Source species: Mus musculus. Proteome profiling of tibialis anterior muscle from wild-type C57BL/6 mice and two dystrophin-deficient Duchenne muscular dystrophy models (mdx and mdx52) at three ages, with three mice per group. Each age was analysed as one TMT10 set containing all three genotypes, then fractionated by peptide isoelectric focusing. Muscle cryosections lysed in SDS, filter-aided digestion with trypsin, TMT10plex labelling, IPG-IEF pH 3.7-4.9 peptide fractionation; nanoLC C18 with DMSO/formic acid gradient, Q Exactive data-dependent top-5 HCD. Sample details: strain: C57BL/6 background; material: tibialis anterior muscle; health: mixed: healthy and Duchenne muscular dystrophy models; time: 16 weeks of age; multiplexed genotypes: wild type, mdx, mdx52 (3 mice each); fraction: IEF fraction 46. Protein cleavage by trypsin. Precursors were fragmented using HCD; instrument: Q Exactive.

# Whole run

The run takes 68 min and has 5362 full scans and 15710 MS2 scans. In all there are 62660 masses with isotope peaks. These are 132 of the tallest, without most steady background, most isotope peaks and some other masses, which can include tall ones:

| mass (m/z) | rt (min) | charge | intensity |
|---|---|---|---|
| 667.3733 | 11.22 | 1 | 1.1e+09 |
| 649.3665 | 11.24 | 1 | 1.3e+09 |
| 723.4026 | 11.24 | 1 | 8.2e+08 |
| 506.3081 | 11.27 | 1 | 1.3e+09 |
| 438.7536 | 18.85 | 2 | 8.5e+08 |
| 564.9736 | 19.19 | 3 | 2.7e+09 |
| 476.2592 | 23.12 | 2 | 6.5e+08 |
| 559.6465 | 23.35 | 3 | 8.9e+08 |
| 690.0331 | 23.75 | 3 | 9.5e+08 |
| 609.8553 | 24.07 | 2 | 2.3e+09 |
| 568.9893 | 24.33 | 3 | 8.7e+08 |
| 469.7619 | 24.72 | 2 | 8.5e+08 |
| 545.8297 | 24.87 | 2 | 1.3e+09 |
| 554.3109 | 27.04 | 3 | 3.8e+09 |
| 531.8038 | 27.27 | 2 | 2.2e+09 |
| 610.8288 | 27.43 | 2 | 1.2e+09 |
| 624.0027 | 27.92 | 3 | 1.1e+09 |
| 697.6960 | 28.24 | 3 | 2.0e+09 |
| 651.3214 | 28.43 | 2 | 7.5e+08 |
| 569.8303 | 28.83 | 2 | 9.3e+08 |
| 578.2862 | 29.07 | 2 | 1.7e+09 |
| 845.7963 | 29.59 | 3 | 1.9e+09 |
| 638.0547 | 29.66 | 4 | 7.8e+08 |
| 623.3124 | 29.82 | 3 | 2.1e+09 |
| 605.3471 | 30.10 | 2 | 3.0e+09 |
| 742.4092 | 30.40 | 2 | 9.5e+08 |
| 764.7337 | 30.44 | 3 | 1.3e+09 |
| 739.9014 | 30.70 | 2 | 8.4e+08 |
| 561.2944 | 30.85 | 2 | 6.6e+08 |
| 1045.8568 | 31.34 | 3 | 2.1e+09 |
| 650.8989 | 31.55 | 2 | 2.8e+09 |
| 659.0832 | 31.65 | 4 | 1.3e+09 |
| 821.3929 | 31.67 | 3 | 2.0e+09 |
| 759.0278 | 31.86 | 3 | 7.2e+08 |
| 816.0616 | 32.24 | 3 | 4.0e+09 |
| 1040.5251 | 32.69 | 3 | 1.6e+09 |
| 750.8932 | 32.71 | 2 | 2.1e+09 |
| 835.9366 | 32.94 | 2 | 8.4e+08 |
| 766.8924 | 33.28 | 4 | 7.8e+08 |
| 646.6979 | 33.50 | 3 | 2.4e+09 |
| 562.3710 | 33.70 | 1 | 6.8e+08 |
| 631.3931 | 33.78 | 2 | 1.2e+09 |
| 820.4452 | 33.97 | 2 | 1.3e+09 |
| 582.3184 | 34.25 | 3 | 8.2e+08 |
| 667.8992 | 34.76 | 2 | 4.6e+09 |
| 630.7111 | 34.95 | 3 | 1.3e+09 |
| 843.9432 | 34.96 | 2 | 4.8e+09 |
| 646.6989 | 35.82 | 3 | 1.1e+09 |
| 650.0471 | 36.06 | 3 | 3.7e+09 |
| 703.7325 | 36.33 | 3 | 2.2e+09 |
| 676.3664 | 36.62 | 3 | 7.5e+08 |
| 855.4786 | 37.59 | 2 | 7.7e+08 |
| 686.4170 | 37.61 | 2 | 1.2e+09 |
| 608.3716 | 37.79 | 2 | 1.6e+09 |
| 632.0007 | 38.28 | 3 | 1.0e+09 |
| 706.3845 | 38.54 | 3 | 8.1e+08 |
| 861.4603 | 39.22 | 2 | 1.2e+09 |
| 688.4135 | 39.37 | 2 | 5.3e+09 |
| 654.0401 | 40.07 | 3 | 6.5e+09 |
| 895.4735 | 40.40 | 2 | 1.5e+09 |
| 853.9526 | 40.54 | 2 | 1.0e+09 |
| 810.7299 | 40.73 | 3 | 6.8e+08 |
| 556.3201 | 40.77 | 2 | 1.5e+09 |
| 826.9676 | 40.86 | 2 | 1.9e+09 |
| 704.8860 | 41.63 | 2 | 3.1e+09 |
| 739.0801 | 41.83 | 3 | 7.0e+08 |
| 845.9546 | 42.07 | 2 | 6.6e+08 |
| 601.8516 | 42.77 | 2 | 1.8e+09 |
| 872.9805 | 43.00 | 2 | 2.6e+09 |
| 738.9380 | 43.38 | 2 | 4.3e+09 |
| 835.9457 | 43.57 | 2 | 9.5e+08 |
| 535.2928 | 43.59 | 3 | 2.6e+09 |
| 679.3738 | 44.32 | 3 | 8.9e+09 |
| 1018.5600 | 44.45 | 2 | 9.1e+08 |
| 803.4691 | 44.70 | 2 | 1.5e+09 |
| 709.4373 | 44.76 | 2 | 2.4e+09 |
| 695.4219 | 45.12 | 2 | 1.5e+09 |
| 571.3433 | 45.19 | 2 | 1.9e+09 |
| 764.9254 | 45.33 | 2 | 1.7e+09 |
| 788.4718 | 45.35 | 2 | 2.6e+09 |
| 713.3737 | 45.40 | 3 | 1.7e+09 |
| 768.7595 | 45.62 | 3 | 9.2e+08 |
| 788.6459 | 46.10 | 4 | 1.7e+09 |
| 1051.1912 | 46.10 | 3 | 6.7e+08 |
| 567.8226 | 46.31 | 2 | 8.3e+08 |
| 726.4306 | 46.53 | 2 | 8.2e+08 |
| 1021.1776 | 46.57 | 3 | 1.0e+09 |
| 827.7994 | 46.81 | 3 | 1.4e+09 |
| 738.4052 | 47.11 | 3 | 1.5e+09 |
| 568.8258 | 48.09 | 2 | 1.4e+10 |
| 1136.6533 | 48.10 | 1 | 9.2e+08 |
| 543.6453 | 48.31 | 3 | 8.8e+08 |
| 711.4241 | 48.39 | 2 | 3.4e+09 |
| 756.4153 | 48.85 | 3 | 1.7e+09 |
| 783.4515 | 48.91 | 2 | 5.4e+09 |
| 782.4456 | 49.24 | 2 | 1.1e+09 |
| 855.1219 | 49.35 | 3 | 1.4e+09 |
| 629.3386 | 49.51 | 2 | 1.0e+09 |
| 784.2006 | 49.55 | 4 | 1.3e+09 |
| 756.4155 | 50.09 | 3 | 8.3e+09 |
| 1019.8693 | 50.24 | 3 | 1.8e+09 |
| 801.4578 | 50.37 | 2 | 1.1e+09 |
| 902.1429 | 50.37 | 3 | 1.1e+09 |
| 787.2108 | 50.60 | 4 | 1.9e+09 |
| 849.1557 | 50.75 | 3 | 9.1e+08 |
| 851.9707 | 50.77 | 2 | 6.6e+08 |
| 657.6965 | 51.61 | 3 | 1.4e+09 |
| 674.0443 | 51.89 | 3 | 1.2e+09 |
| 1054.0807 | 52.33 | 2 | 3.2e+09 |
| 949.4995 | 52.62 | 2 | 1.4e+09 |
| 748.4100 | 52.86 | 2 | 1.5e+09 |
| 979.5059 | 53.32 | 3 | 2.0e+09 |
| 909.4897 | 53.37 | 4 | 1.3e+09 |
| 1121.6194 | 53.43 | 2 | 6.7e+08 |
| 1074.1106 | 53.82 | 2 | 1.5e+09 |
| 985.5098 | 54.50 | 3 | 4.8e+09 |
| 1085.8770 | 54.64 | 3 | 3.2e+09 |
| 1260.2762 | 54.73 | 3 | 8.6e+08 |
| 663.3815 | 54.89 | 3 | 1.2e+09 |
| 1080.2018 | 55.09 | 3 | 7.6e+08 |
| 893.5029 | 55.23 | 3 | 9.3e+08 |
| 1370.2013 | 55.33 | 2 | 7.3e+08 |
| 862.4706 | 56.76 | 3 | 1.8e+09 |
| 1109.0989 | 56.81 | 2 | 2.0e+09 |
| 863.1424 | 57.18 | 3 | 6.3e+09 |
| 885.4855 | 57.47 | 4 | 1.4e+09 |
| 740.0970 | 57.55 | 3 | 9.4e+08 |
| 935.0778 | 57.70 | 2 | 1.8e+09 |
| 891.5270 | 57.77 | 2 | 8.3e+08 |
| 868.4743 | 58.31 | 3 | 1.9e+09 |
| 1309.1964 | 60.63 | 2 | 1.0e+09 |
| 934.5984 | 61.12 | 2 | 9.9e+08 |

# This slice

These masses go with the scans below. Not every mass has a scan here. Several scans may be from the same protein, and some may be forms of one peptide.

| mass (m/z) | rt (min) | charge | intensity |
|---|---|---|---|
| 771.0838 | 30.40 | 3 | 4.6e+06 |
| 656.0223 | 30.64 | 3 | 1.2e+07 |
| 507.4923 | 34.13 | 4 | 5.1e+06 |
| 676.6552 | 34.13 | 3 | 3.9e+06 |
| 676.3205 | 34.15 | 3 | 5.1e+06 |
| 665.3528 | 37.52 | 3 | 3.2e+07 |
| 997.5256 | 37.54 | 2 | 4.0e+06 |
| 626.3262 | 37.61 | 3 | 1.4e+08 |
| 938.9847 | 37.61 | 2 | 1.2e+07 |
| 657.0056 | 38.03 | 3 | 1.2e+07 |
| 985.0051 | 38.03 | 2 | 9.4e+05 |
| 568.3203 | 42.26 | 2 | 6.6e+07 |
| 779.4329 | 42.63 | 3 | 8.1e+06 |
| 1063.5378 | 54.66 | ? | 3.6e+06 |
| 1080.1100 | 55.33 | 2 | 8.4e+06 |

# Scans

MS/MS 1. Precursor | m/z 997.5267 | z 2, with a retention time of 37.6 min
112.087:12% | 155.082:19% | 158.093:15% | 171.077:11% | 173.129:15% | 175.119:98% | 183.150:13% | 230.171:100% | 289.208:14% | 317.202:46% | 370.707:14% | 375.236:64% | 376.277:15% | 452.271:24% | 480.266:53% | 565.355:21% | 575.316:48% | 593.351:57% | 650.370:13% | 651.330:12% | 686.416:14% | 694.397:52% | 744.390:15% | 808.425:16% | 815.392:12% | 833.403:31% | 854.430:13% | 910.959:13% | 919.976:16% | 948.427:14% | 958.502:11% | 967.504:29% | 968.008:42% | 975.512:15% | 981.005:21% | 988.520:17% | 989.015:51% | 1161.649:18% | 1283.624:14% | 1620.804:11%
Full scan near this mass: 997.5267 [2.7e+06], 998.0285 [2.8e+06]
Likeliest peptide: [TMT6plex]-SYLTPVRDEEAESLR
ID confidence: near certain
Could also be: nothing close
Explained peaks:
ion	m/z
cleaved tag	230.17
y1	175.12
y3	375.24
b3	593.35
b2	480.27
b4	694.40
precursor-NH3++	989.02
y5	575.32
b1	317.20
y7	833.40
a2	452.27
a3	565.36
b8	1161.65
precursor-H2O++	988.52
y1-NH3	158.09
y8	948.43
a1	289.21
y11-NH3	1283.62
y7-H2O	815.39
imm R-NH3	112.09

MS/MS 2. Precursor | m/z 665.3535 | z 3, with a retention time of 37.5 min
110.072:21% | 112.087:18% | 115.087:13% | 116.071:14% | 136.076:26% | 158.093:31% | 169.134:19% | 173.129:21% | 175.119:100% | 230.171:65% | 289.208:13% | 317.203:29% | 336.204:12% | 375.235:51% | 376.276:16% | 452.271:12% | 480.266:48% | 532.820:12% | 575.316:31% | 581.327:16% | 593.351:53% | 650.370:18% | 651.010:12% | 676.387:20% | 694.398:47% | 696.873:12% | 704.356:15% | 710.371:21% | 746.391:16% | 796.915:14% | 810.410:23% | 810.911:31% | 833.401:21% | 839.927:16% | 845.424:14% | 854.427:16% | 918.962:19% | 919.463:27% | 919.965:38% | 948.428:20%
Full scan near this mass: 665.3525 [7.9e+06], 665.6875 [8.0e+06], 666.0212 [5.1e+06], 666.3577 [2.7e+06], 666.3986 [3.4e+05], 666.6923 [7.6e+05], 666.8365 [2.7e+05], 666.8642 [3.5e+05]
Same neutral mass as scan 1, in a different charge state and at about the same time. Recurring here: that scan's b2, b3, b4, y1, y3, y5, y7 and y8.
Likeliest peptide: [TMT6plex]-SYLTPVRDEEAESLR
ID confidence: near certain
Could also be: nothing close
Explained peaks:
ion	m/z
y1	175.12
cleaved tag	230.17
b3	593.35
y3	375.24
b2	480.27
b4	694.40
y1-NH3	158.09
y5	575.32
b12++ isotope	810.91
b1	317.20
imm Y	136.08
b12++	810.41
b10++	710.37
y7	833.40
b4-H2O	676.39
y8	948.43
imm R-NH3	112.09
b8++	581.33
y6	704.36
a1	289.21
a2	452.27

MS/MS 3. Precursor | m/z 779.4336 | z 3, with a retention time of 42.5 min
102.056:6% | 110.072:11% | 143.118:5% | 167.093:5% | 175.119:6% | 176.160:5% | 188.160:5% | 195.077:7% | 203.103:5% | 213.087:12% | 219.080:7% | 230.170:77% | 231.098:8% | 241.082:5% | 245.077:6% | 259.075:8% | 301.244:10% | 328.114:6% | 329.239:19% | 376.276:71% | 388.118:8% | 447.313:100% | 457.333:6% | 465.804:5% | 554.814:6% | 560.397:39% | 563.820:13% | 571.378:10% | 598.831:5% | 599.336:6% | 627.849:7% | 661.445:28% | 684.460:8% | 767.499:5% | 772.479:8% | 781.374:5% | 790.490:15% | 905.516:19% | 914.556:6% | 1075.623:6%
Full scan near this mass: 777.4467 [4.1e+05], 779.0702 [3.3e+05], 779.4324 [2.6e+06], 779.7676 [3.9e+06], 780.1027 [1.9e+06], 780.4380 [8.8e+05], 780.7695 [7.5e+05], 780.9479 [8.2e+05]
Likeliest peptide: VK[TMT6plex]NLTEEM[Oxidation]AGLDETIAK[TMT6plex]
ID confidence: near certain
Could also be: nothing close
Explained peaks:
ion	m/z
y2	447.31
cleaved tag	230.17
y1	376.28
y3	560.40
y4	661.45
y6	905.52
y5	790.49
int(TE-H2O)	213.09
b3	571.38
b4	684.46
int(TE)	231.10
y5-H2O	772.48
int(M[Oxidation]A)	219.08
int(DE)	245.08
y8	1075.62
b6	914.56
b2	457.33
imm E	102.06
b5-H2O	767.50
int(TE-CO)	203.10

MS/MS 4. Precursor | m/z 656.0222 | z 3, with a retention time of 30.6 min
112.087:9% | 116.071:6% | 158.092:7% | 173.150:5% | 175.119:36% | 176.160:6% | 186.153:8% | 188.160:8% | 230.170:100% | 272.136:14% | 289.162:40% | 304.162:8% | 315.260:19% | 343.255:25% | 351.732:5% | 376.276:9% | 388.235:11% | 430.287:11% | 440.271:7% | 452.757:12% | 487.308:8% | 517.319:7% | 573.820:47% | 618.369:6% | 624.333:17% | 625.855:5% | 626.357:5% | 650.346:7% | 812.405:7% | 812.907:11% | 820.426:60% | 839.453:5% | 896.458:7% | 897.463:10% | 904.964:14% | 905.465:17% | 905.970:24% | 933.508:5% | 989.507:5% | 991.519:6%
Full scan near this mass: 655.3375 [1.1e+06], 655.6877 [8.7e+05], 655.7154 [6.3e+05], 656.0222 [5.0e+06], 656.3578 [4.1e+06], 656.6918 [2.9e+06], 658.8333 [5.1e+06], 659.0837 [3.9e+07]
Likeliest peptide: [TMT6plex]-LSSTSDIEEK[TMT6plex]ENR
ID confidence: near certain
Could also be: nothing close
Explained peaks:
ion	m/z
cleaved tag	230.17
b6	820.43
y7++	573.82
y2	289.16
y1	175.12
b1	343.26
a1	315.26
y2-NH3	272.14
y5++	452.76
y4++	388.24
b2	430.29
y12++ isotope	812.91
imm R-NH3	112.09
int(EK[TMT6plex])	487.31
y1-NH3	158.09
y12++	812.41
b3	517.32
precursor-NH3+++	650.35
b4	618.37
b11++	839.45
b7	933.51

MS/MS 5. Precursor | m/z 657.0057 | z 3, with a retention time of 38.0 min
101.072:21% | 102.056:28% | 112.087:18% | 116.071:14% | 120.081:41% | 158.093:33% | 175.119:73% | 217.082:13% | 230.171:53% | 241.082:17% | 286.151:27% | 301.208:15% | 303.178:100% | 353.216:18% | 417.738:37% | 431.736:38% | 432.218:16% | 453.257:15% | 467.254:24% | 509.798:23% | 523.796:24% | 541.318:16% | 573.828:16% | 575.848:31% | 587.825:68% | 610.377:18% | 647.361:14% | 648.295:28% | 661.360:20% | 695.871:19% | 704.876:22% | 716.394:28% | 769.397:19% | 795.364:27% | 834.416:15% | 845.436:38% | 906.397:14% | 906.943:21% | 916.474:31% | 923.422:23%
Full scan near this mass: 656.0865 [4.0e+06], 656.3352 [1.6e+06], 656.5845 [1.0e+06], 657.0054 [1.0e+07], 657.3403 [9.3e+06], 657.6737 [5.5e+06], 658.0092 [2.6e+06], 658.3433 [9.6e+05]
Likeliest peptide: [TMT6plex]-AFREEAIQFSEEQR
ID confidence: near certain
Could also be: nothing close
Explained peaks:
ion	m/z
y2	303.18
y1	175.12
b8++	587.83
cleaved tag	230.17
imm F	120.08
b5-NH3	845.44
b5++	431.74
y1-NH3	158.09
b6-NH3	916.47
y5	648.30
imm E	102.06
b4-NH3	716.39
y6	795.36
y2-NH3	286.15
b7++	523.80
b6++	467.25
y7	923.42
b10++	704.88
imm Q	101.07
b9++	661.36
b11++	769.40
b10-H2O++	695.87
imm R-NH3	112.09
y3	432.22
b1	301.21
y7-NH3	906.40
int(SE)	217.08

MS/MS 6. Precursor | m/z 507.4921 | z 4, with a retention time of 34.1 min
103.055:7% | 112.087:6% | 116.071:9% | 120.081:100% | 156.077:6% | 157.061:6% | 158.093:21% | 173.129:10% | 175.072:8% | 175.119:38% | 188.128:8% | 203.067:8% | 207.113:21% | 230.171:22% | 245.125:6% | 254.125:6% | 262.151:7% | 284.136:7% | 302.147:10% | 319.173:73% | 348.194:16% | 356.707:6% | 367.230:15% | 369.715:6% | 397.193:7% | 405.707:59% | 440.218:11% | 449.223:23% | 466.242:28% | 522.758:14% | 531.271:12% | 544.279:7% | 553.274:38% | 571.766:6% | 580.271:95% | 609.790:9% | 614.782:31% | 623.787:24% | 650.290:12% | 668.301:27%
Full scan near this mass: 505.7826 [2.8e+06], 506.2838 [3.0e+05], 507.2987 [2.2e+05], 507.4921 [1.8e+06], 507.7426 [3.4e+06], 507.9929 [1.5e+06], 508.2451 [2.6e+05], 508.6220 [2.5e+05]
Likeliest peptide: [TMT6plex]-HGRDDSFDSLDSFGSR
ID confidence: near certain
Could also be: nothing close
Explained peaks:
ion	m/z
imm F	120.08
b8++	580.27
y3	319.17
b5++	405.71
y5	553.27
y1	175.12
b9-H2O++	614.78
y4	466.24
y6	668.30
b9++	623.79
b6++	449.22
cleaved tag	230.17
y1-NH3	158.09
b4++	348.19
b1	367.23
b7++	522.76
y6-H2O	650.29
b6-H2O++	440.22
y3-NH3	302.15
int(DS-CO)	175.07
int(DS)	203.07
y2	262.15
b5-NH3++	397.19
imm R-NH3	112.09
y2-NH3	245.13

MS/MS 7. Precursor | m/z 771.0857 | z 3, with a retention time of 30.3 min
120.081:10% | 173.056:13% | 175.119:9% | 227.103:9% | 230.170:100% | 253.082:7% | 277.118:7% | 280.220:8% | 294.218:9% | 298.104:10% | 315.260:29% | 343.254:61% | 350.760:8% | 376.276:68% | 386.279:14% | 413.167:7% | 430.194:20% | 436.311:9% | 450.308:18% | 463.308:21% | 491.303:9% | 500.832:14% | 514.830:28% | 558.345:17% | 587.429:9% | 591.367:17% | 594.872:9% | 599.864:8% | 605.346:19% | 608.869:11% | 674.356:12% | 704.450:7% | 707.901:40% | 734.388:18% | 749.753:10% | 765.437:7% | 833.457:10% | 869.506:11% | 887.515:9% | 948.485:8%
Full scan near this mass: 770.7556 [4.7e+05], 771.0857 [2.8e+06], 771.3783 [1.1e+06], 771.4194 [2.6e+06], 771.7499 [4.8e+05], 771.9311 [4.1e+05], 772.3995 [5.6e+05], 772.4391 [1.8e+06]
Likeliest peptide: [TMT6plex]-K[TMT6plex]LAQESTM[Oxidation]DVENDK[TMT6plex]
ID confidence: near certain
Could also be: nothing close
Explained peaks:
ion	m/z
cleaved tag	230.17
y1	376.28
b5++	514.83
y3	605.35
b4++	450.31
y4	734.39
b6++	558.35
b3++	386.28
b7++	608.87
y5	833.46
precursor-CH4SO+++	749.75
b1	587.43
y2	491.30
b1++	294.22
b7-H2O++	599.86
b2++	350.76
y6	948.49

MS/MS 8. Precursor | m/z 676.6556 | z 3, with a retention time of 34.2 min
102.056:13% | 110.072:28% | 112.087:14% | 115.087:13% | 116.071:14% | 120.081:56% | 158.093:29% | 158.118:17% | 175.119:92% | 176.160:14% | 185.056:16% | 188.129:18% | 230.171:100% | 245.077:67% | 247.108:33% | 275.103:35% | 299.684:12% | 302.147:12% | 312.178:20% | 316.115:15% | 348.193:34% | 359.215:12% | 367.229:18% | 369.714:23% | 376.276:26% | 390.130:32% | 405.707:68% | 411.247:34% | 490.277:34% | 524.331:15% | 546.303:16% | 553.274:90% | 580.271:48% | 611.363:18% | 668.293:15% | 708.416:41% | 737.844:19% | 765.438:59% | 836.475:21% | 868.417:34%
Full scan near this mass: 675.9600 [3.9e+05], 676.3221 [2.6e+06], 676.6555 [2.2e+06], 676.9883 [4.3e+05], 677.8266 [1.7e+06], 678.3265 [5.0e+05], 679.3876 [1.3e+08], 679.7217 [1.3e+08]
Likeliest peptide: [TMT6plex]-HGRDDSFDSLDSFGSR isolated at M+1
ID confidence: very likely
Could also be: nothing close
Explained peaks:
ion	m/z
cleaved tag	230.17
y1	175.12
y5	553.27
b5++	405.71
imm F	120.08
b8++	580.27
y8	868.42
b4++	348.19
y1-NH3	158.09
imm H	110.07
b11++	737.84
b1	367.23
imm R-NH3	112.09
y3-NH3	302.15

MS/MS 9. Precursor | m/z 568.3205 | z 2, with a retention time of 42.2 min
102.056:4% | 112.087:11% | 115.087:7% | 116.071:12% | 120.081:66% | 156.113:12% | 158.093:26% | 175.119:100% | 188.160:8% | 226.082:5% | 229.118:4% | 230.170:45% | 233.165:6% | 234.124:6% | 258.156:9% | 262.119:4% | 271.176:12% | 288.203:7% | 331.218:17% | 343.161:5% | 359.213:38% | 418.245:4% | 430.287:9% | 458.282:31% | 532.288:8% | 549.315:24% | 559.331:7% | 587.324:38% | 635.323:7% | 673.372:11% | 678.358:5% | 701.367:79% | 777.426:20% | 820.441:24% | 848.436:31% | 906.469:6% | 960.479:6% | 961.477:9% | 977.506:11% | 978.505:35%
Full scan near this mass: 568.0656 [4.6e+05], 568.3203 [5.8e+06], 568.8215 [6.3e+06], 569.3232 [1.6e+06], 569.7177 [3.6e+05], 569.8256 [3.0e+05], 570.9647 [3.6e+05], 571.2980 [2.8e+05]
Likeliest peptide: [TMT6plex]-EVENFLR
ID confidence: near certain
Could also be: nothing close
Explained peaks:
ion	m/z
y1	175.12
b4	701.37
imm F	120.08
cleaved tag	230.17
b1	359.21
b3	587.32
b5	848.44
b2	458.28
y1-NH3	158.09
y4	549.32
a5	820.44
y6	777.43
a1	331.22
y2-NH3	271.18
imm R-NH3	112.09
a4	673.37
a2	430.29
y4-NH3	532.29
y2	288.20
a3	559.33
int(NF-CO)	234.12
y5	678.36
int(VEN)	343.16
imm E	102.06
y3-NH3	418.25
int(NF)	262.12
int(VE)	229.12

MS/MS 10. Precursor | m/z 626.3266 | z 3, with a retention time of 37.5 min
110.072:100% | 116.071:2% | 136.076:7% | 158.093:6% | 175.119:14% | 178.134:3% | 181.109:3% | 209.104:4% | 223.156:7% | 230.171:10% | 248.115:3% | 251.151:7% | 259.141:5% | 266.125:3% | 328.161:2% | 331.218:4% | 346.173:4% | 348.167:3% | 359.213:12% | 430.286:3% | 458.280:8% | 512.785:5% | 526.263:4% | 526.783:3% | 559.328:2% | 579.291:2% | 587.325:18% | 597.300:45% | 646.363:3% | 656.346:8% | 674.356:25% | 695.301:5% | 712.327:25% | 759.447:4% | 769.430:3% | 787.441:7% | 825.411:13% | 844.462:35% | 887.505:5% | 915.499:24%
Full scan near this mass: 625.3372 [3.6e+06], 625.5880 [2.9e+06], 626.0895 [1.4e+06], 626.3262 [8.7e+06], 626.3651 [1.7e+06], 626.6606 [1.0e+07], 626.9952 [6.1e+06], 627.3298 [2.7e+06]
Likeliest peptide: [TMT6plex]-EVESIGAHLN[Deamidated]AYSTR
ID confidence: near certain
Could also be: nothing close
Explained peaks:
ion	m/z
imm H	110.07
y5	597.30
b6	844.46
b4	674.36
y6	712.33
b7	915.50
b3	587.33
y1	175.12
y7	825.41
b1	359.21
cleaved tag	230.17
b4-H2O	656.35
b2	458.28
imm Y	136.08
int(HL-CO)	223.16
int(HL)	251.15
b5	787.44
y1-NH3	158.09
y6-NH3	695.30
a7	887.51
y2-NH3	259.14
y3-NH3	346.17
y4	526.26
int(AH)	209.10
a5	759.45
a1	331.22
b8++	526.78
int(AH-CO)	181.11
int(GAH)	266.13
a4	646.36
b5-H2O	769.43
a2	430.29
a3	559.33
y5-H2O	579.29

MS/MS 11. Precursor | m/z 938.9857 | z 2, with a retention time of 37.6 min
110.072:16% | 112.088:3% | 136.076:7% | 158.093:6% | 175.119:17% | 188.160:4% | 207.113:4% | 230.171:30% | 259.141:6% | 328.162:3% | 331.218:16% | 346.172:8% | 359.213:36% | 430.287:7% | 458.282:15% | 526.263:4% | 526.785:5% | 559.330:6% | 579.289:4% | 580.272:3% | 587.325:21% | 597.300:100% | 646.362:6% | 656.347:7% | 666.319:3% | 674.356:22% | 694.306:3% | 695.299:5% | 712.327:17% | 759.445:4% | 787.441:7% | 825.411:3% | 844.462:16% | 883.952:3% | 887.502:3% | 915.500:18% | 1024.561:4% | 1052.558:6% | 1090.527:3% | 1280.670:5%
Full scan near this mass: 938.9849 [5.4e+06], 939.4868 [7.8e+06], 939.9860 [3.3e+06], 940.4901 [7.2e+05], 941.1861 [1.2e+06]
The same neutral mass as scan 10, in a different charge state and at about the same time. Recurring here: scan 10's b6, b7, b8++, y1, y4, y5, y6 and y7.
Likeliest peptide: [TMT6plex]-EVESIGAHLN[Deamidated]AYSTR
ID confidence: near certain
Could also be: nothing close
Explained peaks:
ion	m/z
y5	597.30
b1	359.21
cleaved tag	230.17
b4	674.36
b3	587.33
b7	915.50
y6	712.33
y1	175.12
a1	331.22
imm H	110.07
b6	844.46
b2	458.28
y3-NH3	346.17
b4-H2O	656.35
imm Y	136.08
b5	787.44
a2	430.29
b8	1052.56
y2-NH3	259.14
a4	646.36
y1-NH3	158.09
a3	559.33
b10	1280.67
y6-NH3	695.30
b8++	526.79
y5-H2O	579.29
a5	759.45
y4	526.26
a8	1024.56
a7	887.50
y5-NH3	580.27
y10	1090.53
y7	825.41
imm R-NH3	112.09

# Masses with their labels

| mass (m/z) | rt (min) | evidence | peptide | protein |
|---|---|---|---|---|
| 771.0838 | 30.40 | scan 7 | [TMT6plex]-K[TMT6plex]LAQESTM[Oxidation]DVENDK[TMT6plex] | Myh1 |
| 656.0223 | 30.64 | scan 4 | [TMT6plex]-LSSTSDIEEK[TMT6plex]ENR | Ppp1r12b |
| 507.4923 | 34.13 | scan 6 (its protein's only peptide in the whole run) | [TMT6plex]-HGRDDSFDSLDSFGSR | Limch1 (rests on one peptide) |
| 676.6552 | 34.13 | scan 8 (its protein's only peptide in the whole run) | [TMT6plex]-HGRDDSFDSLDSFGSR isolated at M+1 | Limch1 (rests on one peptide) |
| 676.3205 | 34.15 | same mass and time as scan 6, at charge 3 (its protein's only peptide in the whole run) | [TMT6plex]-HGRDDSFDSLDSFGSR | Limch1 (rests on one peptide) |
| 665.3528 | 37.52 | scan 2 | [TMT6plex]-SYLTPVRDEEAESLR | Ppp1r12b |
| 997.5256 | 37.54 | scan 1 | [TMT6plex]-SYLTPVRDEEAESLR | Ppp1r12b |
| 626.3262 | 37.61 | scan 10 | [TMT6plex]-EVESIGAHLN[Deamidated]AYSTR | Uqcrc1 |
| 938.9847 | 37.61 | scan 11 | [TMT6plex]-EVESIGAHLN[Deamidated]AYSTR | Uqcrc1 |
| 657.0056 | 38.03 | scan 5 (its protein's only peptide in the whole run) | [TMT6plex]-AFREEAIQFSEEQR | Xrcc5 (rests on one peptide) |
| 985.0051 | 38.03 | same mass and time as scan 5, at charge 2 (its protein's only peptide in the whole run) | [TMT6plex]-AFREEAIQFSEEQR | Xrcc5 (rests on one peptide) |
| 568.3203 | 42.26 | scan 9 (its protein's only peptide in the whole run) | [TMT6plex]-EVENFLR | Pitrm1 (rests on one peptide) |
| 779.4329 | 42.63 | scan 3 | VK[TMT6plex]NLTEEM[Oxidation]AGLDETIAK[TMT6plex] | Myh1 (or a close relative) |
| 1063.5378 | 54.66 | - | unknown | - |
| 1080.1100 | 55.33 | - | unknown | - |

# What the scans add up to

- Scans 1, 2 and 4: 2 peptides of Protein phosphatase 1 regulatory subunit 12B (Ppp1r12b, Q8BG95). These scans cover residues 501-513 and 617-631 of its 976 residues.
- Scans 3 and 7: 2 peptides of Myosin-1 (Myh1, Q5SX40). These scans cover residues 982-998 and 1067-1080 of its 1942 residues. 1 of the peptides could also come from a close relative.